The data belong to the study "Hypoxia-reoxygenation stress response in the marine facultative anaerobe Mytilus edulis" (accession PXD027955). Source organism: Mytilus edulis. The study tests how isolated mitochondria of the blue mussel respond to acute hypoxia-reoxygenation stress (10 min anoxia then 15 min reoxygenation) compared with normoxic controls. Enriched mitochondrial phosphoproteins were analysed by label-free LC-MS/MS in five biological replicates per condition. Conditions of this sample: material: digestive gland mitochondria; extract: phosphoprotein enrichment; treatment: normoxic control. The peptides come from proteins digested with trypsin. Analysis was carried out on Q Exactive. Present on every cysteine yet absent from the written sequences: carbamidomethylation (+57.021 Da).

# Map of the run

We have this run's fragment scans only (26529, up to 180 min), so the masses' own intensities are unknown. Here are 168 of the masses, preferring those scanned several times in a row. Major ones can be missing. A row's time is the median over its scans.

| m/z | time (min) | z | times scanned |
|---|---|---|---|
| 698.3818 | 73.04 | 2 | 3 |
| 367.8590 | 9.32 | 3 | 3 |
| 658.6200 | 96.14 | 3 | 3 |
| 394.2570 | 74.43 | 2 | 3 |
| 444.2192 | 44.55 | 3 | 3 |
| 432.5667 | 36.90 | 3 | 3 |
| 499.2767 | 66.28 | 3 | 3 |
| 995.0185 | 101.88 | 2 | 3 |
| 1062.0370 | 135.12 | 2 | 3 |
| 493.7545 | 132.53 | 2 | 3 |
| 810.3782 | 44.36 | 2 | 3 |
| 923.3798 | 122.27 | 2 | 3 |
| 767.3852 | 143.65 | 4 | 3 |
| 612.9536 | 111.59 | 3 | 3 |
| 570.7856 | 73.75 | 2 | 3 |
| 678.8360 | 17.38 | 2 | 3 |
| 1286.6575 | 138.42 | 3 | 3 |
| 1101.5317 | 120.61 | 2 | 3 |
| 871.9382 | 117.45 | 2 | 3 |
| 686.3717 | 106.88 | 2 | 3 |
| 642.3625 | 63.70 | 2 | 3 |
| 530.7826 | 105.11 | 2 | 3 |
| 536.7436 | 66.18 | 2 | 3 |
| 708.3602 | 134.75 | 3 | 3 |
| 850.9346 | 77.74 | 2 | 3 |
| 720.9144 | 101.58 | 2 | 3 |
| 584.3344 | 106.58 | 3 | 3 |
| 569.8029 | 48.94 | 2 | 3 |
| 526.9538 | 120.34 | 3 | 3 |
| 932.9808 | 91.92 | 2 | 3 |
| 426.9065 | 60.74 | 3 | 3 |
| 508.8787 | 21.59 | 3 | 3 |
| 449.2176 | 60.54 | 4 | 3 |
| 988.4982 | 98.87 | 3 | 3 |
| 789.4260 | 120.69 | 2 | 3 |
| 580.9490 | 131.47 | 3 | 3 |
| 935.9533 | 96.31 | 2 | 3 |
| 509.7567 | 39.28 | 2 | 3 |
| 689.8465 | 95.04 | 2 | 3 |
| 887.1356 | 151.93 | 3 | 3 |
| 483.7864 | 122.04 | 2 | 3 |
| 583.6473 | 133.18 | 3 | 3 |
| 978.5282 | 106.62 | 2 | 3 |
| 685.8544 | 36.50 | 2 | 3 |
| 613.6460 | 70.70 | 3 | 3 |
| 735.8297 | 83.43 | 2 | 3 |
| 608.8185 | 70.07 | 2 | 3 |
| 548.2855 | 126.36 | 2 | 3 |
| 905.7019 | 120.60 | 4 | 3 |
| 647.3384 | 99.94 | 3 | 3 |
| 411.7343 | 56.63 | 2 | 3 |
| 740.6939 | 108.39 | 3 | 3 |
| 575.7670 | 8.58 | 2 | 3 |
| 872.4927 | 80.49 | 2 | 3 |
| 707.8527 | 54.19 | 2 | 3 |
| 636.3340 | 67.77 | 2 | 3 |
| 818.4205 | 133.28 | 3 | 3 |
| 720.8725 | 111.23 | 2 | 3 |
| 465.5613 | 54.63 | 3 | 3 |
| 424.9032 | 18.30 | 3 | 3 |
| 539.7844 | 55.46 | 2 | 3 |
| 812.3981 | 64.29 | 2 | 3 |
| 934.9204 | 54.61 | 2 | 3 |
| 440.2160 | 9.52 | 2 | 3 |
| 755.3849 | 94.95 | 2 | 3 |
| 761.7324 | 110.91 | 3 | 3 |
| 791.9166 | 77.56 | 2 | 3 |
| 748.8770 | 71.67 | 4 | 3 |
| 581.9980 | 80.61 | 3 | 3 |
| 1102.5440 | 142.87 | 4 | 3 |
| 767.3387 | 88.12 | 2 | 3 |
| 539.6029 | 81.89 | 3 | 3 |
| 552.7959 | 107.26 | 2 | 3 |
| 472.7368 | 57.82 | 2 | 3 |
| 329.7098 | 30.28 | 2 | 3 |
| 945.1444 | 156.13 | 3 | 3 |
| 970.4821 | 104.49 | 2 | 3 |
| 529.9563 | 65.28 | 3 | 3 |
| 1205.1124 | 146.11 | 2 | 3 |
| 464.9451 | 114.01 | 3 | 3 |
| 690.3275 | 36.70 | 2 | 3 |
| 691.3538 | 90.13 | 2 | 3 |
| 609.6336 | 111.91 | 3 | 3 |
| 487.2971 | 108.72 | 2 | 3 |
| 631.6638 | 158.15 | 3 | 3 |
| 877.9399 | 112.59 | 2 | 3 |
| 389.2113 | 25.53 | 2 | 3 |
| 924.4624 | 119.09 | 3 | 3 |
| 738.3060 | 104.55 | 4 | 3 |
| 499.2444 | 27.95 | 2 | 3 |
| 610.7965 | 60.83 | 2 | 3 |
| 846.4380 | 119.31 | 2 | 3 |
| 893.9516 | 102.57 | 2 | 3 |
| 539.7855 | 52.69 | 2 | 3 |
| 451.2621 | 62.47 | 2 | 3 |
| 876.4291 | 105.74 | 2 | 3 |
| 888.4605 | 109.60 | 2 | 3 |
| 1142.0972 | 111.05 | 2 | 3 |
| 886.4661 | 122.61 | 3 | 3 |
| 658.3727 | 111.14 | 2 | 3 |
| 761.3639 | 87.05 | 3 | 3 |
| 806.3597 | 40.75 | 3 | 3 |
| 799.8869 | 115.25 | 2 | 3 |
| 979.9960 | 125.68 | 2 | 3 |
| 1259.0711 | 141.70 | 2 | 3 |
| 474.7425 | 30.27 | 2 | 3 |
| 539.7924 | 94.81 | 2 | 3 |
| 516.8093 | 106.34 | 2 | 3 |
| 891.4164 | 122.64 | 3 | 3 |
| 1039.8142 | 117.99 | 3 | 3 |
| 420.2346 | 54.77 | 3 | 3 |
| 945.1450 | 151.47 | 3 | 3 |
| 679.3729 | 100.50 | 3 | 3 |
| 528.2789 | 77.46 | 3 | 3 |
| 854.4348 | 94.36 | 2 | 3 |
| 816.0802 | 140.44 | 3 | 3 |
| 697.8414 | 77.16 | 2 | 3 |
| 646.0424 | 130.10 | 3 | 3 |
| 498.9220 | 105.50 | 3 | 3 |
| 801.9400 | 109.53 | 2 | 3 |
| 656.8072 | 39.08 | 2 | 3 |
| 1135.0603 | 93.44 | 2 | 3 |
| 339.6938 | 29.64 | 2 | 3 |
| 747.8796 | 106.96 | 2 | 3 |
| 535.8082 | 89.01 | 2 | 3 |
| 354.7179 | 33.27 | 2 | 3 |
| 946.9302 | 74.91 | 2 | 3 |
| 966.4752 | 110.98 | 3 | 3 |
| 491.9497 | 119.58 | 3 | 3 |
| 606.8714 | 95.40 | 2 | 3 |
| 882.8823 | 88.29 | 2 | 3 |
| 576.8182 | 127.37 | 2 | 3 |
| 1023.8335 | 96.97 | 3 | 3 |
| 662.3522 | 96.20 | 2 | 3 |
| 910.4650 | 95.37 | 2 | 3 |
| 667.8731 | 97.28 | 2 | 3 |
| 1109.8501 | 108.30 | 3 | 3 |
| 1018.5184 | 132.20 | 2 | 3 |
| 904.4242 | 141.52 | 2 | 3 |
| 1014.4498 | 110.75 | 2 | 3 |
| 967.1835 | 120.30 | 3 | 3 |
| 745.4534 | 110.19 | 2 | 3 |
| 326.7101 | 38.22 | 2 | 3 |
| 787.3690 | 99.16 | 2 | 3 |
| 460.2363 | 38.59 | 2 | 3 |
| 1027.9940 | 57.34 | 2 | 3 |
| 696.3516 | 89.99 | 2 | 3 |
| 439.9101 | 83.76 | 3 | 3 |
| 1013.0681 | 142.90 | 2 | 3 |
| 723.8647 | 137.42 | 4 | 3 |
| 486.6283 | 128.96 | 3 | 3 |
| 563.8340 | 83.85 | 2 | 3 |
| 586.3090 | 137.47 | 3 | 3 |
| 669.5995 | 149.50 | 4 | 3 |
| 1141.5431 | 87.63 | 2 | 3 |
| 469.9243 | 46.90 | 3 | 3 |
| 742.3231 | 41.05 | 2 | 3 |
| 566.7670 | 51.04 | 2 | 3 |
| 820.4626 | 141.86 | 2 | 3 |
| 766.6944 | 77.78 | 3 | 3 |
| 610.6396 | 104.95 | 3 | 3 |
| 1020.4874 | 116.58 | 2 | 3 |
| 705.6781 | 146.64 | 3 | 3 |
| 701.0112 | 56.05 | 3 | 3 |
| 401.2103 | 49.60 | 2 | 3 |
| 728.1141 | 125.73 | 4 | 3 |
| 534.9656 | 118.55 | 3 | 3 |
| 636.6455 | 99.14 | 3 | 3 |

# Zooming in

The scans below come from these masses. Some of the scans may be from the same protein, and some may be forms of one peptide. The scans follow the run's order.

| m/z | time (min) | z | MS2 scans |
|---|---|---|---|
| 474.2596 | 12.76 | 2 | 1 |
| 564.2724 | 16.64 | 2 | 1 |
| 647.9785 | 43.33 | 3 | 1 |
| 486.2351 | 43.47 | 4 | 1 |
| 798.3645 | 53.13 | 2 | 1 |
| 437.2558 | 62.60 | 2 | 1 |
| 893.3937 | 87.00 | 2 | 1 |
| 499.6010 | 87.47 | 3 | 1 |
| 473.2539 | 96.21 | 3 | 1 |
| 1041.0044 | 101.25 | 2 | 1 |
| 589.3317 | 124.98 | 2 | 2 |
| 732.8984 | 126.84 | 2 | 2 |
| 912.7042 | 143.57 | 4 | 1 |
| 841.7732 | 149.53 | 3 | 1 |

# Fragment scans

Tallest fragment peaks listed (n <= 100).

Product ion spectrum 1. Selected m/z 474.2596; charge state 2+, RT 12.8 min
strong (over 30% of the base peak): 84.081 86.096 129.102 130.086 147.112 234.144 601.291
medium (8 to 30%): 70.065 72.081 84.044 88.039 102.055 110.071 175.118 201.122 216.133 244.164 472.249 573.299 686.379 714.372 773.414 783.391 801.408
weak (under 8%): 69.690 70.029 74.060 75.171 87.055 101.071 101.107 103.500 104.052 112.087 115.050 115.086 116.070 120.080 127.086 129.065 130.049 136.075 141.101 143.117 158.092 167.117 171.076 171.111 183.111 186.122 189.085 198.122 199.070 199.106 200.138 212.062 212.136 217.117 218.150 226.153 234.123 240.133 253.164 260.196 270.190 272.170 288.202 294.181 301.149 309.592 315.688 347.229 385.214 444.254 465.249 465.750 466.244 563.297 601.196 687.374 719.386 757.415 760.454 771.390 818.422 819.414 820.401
Explained peaks:
147.112	y1 +K
234.144	y2 +S
347.229	y3 +L
563.297	y5 +SE
270.190	b2 +LR
385.214	b3 +D
472.249	b4 +S
601.291	b5 +E
301.149	b5++
714.372	b6 +L
801.408	b7 +S
129.102	y1-H2O
130.086	y1-NH3
216.133	y2-H2O
217.117	y2-NH3
253.164	b2-NH3
783.391	b7-H2O
444.254	a4
573.299	a5
686.379	a6
773.414	a7
465.249	p-H2O++
465.750	p-NH3++
183.111	int LS-H2O
201.122	int LS
84.044	immonium E-H2O
84.081	immonium K-NH3
86.096	immonium L/I
88.039	immonium D
101.107	immonium K
102.055	immonium E
112.087	immonium R-NH3
Top candidate: LRDSELSK
Conf.: 0.98
Protein: protein-tyrosine-phosphatase (MEDL_45482, A0A8S3TGL1)

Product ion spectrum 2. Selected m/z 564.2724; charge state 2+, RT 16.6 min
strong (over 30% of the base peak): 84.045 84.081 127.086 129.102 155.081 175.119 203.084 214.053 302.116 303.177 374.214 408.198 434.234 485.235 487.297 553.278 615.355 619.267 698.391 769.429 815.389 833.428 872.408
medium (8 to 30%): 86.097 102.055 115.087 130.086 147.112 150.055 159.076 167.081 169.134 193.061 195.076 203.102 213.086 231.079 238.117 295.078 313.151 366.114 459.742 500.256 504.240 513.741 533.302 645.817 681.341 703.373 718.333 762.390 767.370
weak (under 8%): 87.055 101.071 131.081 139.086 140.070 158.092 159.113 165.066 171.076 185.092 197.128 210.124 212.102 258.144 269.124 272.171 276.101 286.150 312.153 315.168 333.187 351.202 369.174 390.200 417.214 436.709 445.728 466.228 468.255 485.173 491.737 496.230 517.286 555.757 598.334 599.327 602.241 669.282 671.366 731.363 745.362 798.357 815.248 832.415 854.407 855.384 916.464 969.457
Explained peaks:
147.112	y1 +K
390.200	y3 +NE
504.240	y4 +N
619.267	y5 +D
718.333	y6 +V
815.389	y7 +P
408.198	y7++
872.408	y8 +G
436.709	y8++
969.457	y9 +P
485.235	y9++
513.741	y10++ +G
159.076	b2 +TG
313.151	b4 +PG
129.102	y1-H2O
130.086	y1-NH3
258.144	y2-H2O
602.241	y5-NH3
798.357	y7-NH3
854.407	y8-H2O
855.384	y8-NH3
238.117	b3-H2O
131.081	a2
555.757	p-NH3++
212.102	int GPG
312.153	int PVD
351.202	int PGPV
369.174	int GPVD
466.228	int PGPVD
669.282	int PVDNNE
84.045	immonium E-H2O
84.081	immonium K-NH3
87.055	immonium N
102.055	immonium E
Top candidate: TGPGPVDNNEK
Conf.: 0.99
Protein: Uncharacterized protein (MEDL_52148, A0A8S3UCC4)

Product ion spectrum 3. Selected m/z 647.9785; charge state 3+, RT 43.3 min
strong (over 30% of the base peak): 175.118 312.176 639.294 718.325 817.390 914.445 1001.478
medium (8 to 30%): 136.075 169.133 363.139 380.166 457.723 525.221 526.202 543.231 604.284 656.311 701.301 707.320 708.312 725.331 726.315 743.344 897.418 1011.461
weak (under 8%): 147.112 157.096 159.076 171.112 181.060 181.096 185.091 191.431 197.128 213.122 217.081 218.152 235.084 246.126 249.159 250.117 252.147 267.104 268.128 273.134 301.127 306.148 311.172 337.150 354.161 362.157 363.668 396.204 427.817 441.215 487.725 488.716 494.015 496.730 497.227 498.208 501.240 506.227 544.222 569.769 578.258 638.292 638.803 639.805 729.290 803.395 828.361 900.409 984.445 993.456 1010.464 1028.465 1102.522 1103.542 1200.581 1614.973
Explained peaks:
175.118	y1 +R
312.176	y2 +H
441.215	y3 +E
604.284	y4 +Y
718.325	y5 +N
817.390	y6 +V
914.445	y7 +P
457.723	y7++
1001.478	y8 +S
501.240	y8++
1102.522	y9 +T
380.166	b3 +QNH
543.231	b4 +Y
656.311	b5 +I
743.344	b6 +S
1028.465	b9 +PTS
701.301	y5-NH3
897.418	y7-NH3
984.445	y8-NH3
362.157	b3-H2O
363.139	b3-NH3
525.221	b4-H2O
526.202	b4-NH3
638.292	b5-H2O
639.294	b5-NH3
725.331	b6-H2O
726.315	b6-NH3
363.668	b6-NH3++
1010.464	b9-H2O
1011.461	b9-NH3
506.227	b9-NH3++
157.096	int SP-CO
169.133	int PV-CO
185.091	int SP
197.128	int PV
273.134	int HY-CO
301.127	int HY
311.172	int PVN
136.075	immonium Y
Top candidate: QNHYISPTSPVNYEHR
Conf.: 0.99
Protein: Uncharacterized protein (MEDL_47423, A0A8S3TU63)

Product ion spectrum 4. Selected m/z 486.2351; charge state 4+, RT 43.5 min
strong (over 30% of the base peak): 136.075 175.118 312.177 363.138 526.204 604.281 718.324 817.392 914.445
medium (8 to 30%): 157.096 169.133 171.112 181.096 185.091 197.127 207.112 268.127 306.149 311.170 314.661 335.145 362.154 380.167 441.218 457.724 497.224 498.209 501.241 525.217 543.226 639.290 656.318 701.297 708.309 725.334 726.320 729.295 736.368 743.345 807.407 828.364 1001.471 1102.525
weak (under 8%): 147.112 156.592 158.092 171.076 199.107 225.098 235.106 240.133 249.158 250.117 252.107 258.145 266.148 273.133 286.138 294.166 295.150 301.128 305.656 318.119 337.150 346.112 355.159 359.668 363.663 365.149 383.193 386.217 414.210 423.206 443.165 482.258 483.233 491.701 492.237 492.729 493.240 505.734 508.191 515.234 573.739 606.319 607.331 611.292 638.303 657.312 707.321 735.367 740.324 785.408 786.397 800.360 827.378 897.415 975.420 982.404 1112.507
Same neutral mass as scan 3, at another charge and at about the same time. The peaks in common include scan 3's y4, y5, y6, y7, y7++, y8, y8++ and y9.
Explained peaks:
175.118	y1 +R
312.177	y2 +H
156.592	y2++
441.218	y3 +E
604.281	y4 +Y
718.324	y5 +N
359.668	y5++
817.392	y6 +V
273.133	y6+++
914.445	y7 +P
457.724	y7++
1001.471	y8 +S
501.241	y8++
1102.525	y9 +T
380.167	b3 +QNH
543.226	b4 +Y
656.318	b5 +I
743.345	b6 +S
158.092	y1-NH3
294.166	y2-H2O
295.150	y2-NH3
423.206	y3-H2O
701.297	y5-NH3
800.360	y6-NH3
897.415	y7-NH3
492.237	y8-H2O++
492.729	y8-NH3++
225.098	b2-H2O
362.154	b3-H2O
363.138	b3-NH3
525.217	b4-H2O
526.204	b4-NH3
638.303	b5-H2O
639.290	b5-NH3
725.334	b6-H2O
726.320	b6-NH3
363.663	b6-NH3++
505.734	b9-H2O++
515.234	a4
157.096	int SP-CO
169.133	int PV-CO
171.112	int PT-CO
181.096	int PT-H2O
185.091	int SP
197.127	int PV
199.107	int PT
252.107	int NH
268.127	int SPT-H2O
286.138	int SPT
301.128	int HY
311.170	int PVN
383.193	int PTSP
414.210	int HYI
482.258	int PTSPV
136.075	immonium Y
Top candidate: QNHYISPTSPVNYEHR
Conf.: 0.99
Protein: Uncharacterized protein (MEDL_47423, A0A8S3TU63)

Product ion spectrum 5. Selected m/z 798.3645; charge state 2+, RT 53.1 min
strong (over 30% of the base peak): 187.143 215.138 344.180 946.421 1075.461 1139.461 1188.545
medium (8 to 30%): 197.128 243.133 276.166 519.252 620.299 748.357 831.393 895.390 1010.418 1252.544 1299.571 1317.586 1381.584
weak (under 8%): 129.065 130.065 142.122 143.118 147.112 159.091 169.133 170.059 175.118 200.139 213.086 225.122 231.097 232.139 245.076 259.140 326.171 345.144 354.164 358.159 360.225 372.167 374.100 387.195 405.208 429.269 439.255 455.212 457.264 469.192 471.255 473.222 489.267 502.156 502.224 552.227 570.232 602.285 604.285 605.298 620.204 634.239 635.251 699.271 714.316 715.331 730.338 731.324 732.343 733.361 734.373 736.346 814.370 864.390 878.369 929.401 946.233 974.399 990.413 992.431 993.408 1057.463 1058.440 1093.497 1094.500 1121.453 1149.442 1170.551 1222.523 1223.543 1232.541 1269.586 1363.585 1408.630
Explained peaks:
175.118	y1 +R
276.166	y2 +T
405.208	y3 +E
519.252	y4 +N
620.299	y5 +T
748.357	y6 +Q
895.390	y7 +M[+15.9949]
1010.418	y8 +D
1139.461	y9 +E
570.232	y9++
1252.544	y10 +I
1381.584	y11 +E
215.138	b2 +TL
344.180	b3 +E
457.264	b4 +I
259.140	y2-NH3
387.195	y3-H2O
502.224	y4-NH3
602.285	y5-H2O
731.324	y6-NH3
831.393	y7-CH4SO
878.369	y7-NH3
946.421	y8-CH4SO
1075.461	y9-CH4SO
1121.453	y9-H2O
1188.545	y10-CH4SO
1317.586	y11-CH4SO
1363.585	y11-H2O
197.128	b2-H2O
326.171	b3-H2O
439.255	b4-H2O
187.143	a2
429.269	a4
213.086	int ET-H2O
225.122	int LE-H2O
231.097	int ET
243.133	int LE
245.076	int ED
358.159	int IED
Top candidate: TLEIEDM[+15.9949]QTNETR
Conf.: 0.99
Protein: protein-tyrosine-phosphatase (MEDL_45482, A0A8S3TGL1)

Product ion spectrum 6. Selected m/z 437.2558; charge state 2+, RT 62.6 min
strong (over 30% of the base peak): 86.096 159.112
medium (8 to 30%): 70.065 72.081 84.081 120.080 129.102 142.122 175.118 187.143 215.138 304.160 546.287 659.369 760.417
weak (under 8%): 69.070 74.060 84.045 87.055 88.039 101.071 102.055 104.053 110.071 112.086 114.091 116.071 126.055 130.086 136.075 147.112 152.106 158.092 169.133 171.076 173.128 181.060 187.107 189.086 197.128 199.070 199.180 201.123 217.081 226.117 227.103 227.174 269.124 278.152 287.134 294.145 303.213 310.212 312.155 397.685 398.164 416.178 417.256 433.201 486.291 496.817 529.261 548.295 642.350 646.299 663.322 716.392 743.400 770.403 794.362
Explained peaks:
175.118	y1 +R
304.160	y2 +E
433.201	y3 +E
546.287	y4 +L
659.369	y5 +L
760.417	y6 +T
215.138	b2 +IT
158.092	y1-NH3
287.134	y2-NH3
416.178	y3-NH3
529.261	y4-NH3
197.128	b2-H2O
310.212	b3-H2O
187.143	a2
199.180	int LL-CO
227.174	int LL
74.060	immonium T
84.045	immonium E-H2O
86.096	immonium L/I
102.055	immonium E
112.086	immonium R-NH3
Top candidate: ITLLEER
Conf.: 0.99
Protein: protein-tyrosine-phosphatase (MEDL_45482, A0A8S3TGL1)
Looks chimeric with: SVESIMDMNKR (3+), giving b2 187.107, y2 303.213, y3 417.256, y4 548.295, y5 663.322, y6 794.362

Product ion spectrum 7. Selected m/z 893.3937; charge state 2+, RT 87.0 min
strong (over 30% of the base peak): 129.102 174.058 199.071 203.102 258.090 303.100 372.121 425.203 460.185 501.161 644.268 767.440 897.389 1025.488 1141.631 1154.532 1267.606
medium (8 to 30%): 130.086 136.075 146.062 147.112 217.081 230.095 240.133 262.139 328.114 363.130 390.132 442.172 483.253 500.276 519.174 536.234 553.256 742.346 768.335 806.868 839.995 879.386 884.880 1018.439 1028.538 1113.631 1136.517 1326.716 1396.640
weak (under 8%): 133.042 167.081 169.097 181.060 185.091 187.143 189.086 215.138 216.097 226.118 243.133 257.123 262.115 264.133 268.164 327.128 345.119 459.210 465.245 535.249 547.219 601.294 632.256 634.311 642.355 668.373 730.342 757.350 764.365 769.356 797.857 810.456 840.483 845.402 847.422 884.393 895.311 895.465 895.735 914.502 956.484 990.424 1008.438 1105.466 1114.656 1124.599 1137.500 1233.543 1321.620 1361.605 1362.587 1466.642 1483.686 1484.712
Explained peaks:
147.112	y1 +K
262.139	y2 +D
425.203	y3 +Y
553.256	y4 +Q
897.389	y7 +ESQ
1025.488	y8 +K
1154.532	y9 +E
1267.606	y10 +I
634.311	y10++
1396.640	y11 +E
1483.686	y12 +S
742.346	y12++
806.868	y13++ +E
174.058	b1 +[+42.0106]-M
303.100	b2 +E
390.132	b3 +S
519.174	b4 +E
632.256	b5 +I
1018.439	b8 +EKE
1105.466	b9 +S
129.102	y1-H2O
130.086	y1-NH3
535.249	y4-H2O
536.234	y4-NH3
879.386	y7-H2O
1136.517	y9-H2O
1137.500	y9-NH3
1466.642	y12-NH3
797.857	y13-H2O++
372.121	b3-H2O
501.161	b4-H2O
146.062	a1
884.393	p-H2O++
884.880	p-NH3++
189.086	int ES-CO
199.071	int ES-H2O
215.138	int EI-CO
216.097	int SQ
217.081	int ES
243.133	int EI
257.123	int QQ
459.210	int ESEI
136.075	immonium Y
Top candidate: [+42.0106]-MESEIEKESQQYDK
Conf.: 0.99
Protein: protein-tyrosine-phosphatase (MEDL_45482, A0A8S3TGL1)

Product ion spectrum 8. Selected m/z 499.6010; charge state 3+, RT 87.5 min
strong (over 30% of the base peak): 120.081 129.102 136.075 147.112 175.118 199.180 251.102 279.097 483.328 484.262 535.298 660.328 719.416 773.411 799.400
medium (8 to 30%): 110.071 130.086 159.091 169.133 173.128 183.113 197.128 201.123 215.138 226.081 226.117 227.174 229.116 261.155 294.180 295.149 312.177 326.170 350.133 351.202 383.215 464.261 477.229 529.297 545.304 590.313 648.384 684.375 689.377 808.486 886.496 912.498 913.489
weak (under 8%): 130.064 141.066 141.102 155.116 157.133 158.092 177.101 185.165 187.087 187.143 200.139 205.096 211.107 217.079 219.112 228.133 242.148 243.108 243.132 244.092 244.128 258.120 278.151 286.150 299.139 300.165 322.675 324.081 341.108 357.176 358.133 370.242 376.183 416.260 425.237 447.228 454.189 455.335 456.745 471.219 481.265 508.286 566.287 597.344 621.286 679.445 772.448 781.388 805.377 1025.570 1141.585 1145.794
Explained peaks:
175.118	y1 +R
312.177	y2 +H
383.215	y3 +A
484.262	y4 +T
597.344	y5 +I
684.375	y6 +S
799.400	y7 +D
912.498	y8 +I
456.745	y8++
1025.570	y9 +L
228.133	b2 +LN
471.219	b4 +QD
158.092	y1-NH3
295.149	y2-NH3
781.388	y7-H2O
211.107	b2-NH3
454.189	b4-NH3
566.287	b5-H2O
200.139	a2
110.071	immonium H
Top candidate: LNQDLIDSITAHR picked at isotope +1
Conf.: 0.99
Protein: Uncharacterized protein (MEDL_52148, A0A8S3UCC4)

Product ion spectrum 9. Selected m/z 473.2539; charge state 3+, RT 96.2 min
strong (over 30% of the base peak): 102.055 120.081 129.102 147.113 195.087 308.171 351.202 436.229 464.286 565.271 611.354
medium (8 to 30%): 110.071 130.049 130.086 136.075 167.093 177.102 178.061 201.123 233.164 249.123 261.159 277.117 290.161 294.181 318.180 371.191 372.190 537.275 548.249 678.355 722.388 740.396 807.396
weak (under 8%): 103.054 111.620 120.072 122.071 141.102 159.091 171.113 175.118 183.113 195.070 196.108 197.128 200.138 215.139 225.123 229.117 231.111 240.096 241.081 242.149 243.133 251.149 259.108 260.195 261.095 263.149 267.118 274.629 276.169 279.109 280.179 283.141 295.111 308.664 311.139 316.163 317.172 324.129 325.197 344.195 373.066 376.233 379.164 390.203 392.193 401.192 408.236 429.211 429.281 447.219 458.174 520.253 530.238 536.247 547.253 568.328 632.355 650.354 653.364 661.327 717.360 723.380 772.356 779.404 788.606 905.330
Explained peaks:
147.113	y1 +K
294.181	y2 +F
351.202	y3 +G
464.286	y4 +I
611.354	y5 +F
740.396	y6 +E
195.087	b2 +GH
308.171	b3 +L
436.229	b4 +Q
565.271	b5 +E
283.141	b5++
678.355	b6 +L
807.396	b7 +E
129.102	y1-H2O
130.086	y1-NH3
276.169	y2-H2O
722.388	y6-H2O
290.161	b3-H2O
548.249	b5-NH3
274.629	b5-NH3++
661.327	b6-NH3
167.093	a2
280.179	a3
408.236	a4
537.275	a5
779.404	a7
171.113	int IG
215.139	int EL-CO
225.123	int EL-H2O
233.164	int FI-CO
242.149	int LQ
243.133	int EL
249.123	int EF-CO
251.149	int HL
259.108	int EF-H2O
261.159	int FI
277.117	int EF
318.180	int FIG
371.191	int LQE
372.190	int LEF-H2O
390.203	int LEF
102.055	immonium E
110.071	immonium H
120.081	immonium F
Top candidate: GHLQELEFIGFK
Conf.: 0.99
Protein: Uncharacterized protein (MEDL_47423, A0A8S3TU63)

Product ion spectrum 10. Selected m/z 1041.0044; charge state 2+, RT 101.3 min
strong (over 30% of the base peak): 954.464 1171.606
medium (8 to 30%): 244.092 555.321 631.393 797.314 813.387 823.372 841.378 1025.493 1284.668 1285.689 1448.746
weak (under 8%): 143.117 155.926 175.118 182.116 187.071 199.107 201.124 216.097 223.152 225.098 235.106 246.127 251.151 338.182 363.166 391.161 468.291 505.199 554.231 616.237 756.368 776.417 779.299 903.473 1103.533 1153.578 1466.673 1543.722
Explained peaks:
468.291	y4
555.321	y5 +S
1171.606	y11
244.092	b3 +AGD
391.161	b4 +F
505.199	b6 +GG
797.314	b8 +EY
201.124	y2-NH3
1153.578	y11-H2O
616.237	b7-H2O
779.299	b8-H2O
216.097	a3
363.166	a4
187.071	int GE
199.107	int PT
223.152	int HI-CO
225.098	int SH
251.151	int HI
338.182	int SHI
Top candidate: AGDFGGEYLPTAFEASHIAK
Conf.: 0.90
Protein: Uncharacterized protein (MEDL_47423, A0A8S3TU63)

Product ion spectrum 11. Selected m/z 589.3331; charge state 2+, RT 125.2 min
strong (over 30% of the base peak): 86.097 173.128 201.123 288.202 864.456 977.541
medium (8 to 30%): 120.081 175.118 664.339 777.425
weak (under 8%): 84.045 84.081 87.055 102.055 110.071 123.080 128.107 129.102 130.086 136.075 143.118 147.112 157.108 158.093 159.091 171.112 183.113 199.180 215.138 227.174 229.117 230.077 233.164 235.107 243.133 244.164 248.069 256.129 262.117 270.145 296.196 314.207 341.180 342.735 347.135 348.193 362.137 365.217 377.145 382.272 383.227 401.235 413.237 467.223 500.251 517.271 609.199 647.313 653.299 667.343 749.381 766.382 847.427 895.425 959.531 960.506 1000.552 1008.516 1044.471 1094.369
Explained peaks:
175.118	y1 +R
288.202	y2 +L
517.271	y4 +ND
664.339	y5 +F
777.425	y6 +L
864.456	y7 +S
977.541	y8 +I
201.123	b2 +SI
314.207	b3 +I
401.235	b4 +S
157.108	y1-H2O
158.093	y1-NH3
647.313	y5-NH3
847.427	y7-NH3
959.531	y8-H2O
960.506	y8-NH3
183.113	b2-H2O
296.196	b3-H2O
383.227	b4-H2O
173.128	a2
199.180	int II-CO
227.174	int II
229.117	int DL
230.077	int ND
262.117	int FN
348.193	int SLF
377.145	int FND
86.097	immonium L/I
87.055	immonium N
120.081	immonium F
Top candidate: SIISLFNDLR
Conf.: 0.99
Protein: Uncharacterized protein (MEDL_47423, A0A8S3TU63)

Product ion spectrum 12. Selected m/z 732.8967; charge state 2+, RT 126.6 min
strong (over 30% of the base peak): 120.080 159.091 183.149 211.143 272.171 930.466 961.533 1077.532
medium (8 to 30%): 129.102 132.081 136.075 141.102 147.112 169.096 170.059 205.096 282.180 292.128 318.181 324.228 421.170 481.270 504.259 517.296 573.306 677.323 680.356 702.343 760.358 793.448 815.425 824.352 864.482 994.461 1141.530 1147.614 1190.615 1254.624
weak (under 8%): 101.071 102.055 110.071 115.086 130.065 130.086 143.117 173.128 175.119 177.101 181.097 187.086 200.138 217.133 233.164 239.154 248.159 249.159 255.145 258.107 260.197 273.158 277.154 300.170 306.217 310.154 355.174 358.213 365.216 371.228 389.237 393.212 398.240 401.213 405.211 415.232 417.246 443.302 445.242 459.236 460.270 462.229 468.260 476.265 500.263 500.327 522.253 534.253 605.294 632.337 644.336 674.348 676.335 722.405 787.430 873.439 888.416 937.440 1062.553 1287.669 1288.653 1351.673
Explained peaks:
147.112	y1 +K
260.197	y2 +I
389.237	y3 +E
517.296	y4 +Q
680.356	y5 +Y
793.448	y6 +I
864.482	y7 +A
961.533	y8 +P
481.270	y8++
1147.614	y9 +W
205.096	b2 +FG
318.181	b3 +I
504.259	b4 +W
129.102	y1-H2O
130.086	y1-NH3
371.228	y3-H2O
500.263	y4-NH3
187.086	b2-H2O
300.170	b3-H2O
177.101	a2
476.265	a4
282.180	int PAI
355.174	int WPA
405.211	int IYQ
421.170	int YQE
445.242	int PAIY
468.260	int IWPA
534.253	int IYQE
573.306	int PAIYQ
702.343	int PAIYQE
101.071	immonium Q
102.055	immonium E
120.080	immonium F
136.075	immonium Y
159.091	immonium W
Top candidate: FGIWPAIYQEIK
Conf.: 0.99
Protein: protein-tyrosine-phosphatase (MEDL_45482, A0A8S3TGL1)

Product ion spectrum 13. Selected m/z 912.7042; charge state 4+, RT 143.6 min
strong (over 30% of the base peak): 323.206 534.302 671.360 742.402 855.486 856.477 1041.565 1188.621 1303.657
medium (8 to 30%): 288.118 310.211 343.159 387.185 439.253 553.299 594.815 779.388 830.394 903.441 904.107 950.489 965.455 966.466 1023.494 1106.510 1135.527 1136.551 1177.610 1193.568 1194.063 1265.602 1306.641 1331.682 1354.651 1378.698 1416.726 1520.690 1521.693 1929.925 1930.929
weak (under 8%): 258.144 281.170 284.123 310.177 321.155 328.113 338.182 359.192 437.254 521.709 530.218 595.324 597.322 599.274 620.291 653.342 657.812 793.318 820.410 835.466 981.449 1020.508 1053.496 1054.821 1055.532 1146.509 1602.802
Explained peaks:
338.182	y2 +YR
437.254	y3 +V
534.302	y4 +P
671.360	y5 +H
742.402	y6 +A
855.486	y7 +L
1041.565	y8 +W
1188.621	y9 +F
594.815	y9++
1303.657	y10 +D
1416.726	y11 +L
1602.802	y12 +W
965.455	y15++ +PDD
1193.568	y19++
1354.651	y22++ +PPK
903.441	y22+++
258.144	b3 +VTG
387.185	b4 +E
597.322	b6 +PI
1929.925	b18
321.155	y2-NH3
359.192	a4
284.123	int GEP
288.118	int TGE
310.211	int PIV
323.206	int PPK
328.113	int PDD
343.159	int VEN
439.253	int EPIV
553.299	int PIVEN
1194.063	y19++ M+1
1930.929	b18 M+1
Top candidate: VTGEPIVENPPKPETEPDDWLDFWLAHPVYR picked at isotope +1
Conf.: 0.95
Also possible: VTGEPIVEN[+0.9840]PPKPETEPDDWLDFWLAHPVYR, probability 0.05
Protein: Uncharacterized protein (MEDL_47423, A0A8S3TU63)

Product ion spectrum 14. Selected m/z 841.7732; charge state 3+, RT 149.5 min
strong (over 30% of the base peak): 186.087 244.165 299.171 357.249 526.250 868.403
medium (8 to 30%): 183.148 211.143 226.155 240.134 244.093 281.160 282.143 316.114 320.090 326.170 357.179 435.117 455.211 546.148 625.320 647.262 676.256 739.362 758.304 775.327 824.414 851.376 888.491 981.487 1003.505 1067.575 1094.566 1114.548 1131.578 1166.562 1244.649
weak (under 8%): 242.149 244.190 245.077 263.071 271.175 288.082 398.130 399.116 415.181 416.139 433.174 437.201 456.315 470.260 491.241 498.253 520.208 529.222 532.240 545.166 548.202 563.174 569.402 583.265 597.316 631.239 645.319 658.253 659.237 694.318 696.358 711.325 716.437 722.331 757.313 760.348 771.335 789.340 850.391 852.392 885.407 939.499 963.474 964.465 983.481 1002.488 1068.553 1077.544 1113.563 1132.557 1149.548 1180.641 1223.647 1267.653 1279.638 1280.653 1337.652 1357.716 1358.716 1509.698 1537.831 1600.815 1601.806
Explained peaks:
244.165	y2 +PK
357.249	y3 +I
456.315	y4 +V
569.402	y5 +I
716.437	y6 +M[+15.9949]
888.491	y8 +GD
1003.505	y9 +D
1131.578	y10 +Q
1244.649	y11 +L
1357.716	y12 +L
1600.815	y14 +NE
186.087	b2 +NA
299.171	b3 +I
824.414	b8
1166.562	b11 +VNE
1279.638	b12 +L
226.155	y2-H2O
1067.575	y10-CH4SO
1113.563	y10-H2O
1114.548	y10-NH3
281.160	b3-H2O
282.143	b3-NH3
1149.548	b11-NH3
271.175	a3
183.148	int IP-CO
211.143	int IP
242.149	int LQ
244.093	int NE
245.077	int DE
263.071	int DM[+15.9949]
288.082	int DGD
316.114	int DEA
320.090	int GDM[+15.9949]
326.170	int PID
357.179	int NEL
415.181	int DEAV
416.139	int QDGD
433.174	int GDM[+15.9949]I
435.117	int DGDM[+15.9949]
455.211	int PIDE
470.260	int NELL
526.250	int PIDEA
625.320	int PIDEAV
1280.653	b12 M+1
1601.806	y14 M+1
Top candidate: NAIPIDEAVNELLQDGDM[+15.9949]IVIPK
Conf.: 0.99
Protein: AQP1 (MEDL_30499, A0A8S3S6R5)

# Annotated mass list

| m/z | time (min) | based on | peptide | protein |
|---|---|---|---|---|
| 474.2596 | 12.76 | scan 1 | LRDSELSK | protein-tyrosine-phosphatase (A0A8S3TGL1) |
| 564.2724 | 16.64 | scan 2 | TGPGPVDNNEK | Uncharacterized protein (A0A8S3UCC4) |
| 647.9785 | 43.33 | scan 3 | QNHYISPTSPVNYEHR | Uncharacterized protein (A0A8S3TU63) |
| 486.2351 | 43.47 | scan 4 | QNHYISPTSPVNYEHR | Uncharacterized protein (A0A8S3TU63) |
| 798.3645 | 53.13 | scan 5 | TLEIEDM[+15.9949]QTNETR | protein-tyrosine-phosphatase (A0A8S3TGL1) |
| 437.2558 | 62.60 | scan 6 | ITLLEER | protein-tyrosine-phosphatase (A0A8S3TGL1) |
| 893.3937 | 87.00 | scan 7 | [+42.0106]-MESEIEKESQQYDK | protein-tyrosine-phosphatase (A0A8S3TGL1) |
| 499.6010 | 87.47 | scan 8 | LNQDLIDSITAHR picked at isotope +1 | Uncharacterized protein (A0A8S3UCC4) |
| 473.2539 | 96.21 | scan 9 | GHLQELEFIGFK | Uncharacterized protein (A0A8S3TU63) |
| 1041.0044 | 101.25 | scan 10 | AGDFGGEYLPTAFEASHIAK | Uncharacterized protein (A0A8S3TU63) |
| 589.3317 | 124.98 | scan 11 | SIISLFNDLR | Uncharacterized protein (A0A8S3TU63) |
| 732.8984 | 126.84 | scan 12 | FGIWPAIYQEIK | protein-tyrosine-phosphatase (A0A8S3TGL1) |
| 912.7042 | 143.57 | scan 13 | VTGEPIVENPPKPETEPDDWLDFWLAHPVYR picked at isotope +1 | Uncharacterized protein (A0A8S3TU63) |
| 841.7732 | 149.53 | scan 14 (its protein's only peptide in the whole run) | NAIPIDEAVNELLQDGDM[+15.9949]IVIPK | AQP1 (A0A8S3S6R5) (rests on one peptide) |

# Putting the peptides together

- Scans 1, 5, 6, 7 and 12: 5 peptides of protein-tyrosine-phosphatase (MEDL_45482, A0A8S3TGL1). These scans cover residues 1-26, 154-160, 169-181 and 390-397 of its 432 residues.
- Scans 2 and 8: 2 peptides of Uncharacterized protein (MEDL_52148, A0A8S3UCC4). These scans cover residues 211-221 and 269-281 of its 346 residues.
- Scans 3, 4, 9, 10, 11 and 13: 5 peptides of Uncharacterized protein (MEDL_47423, A0A8S3TU63). These scans cover residues 85-114, 211-241, 252-263 and 319-334 of its 459 residues.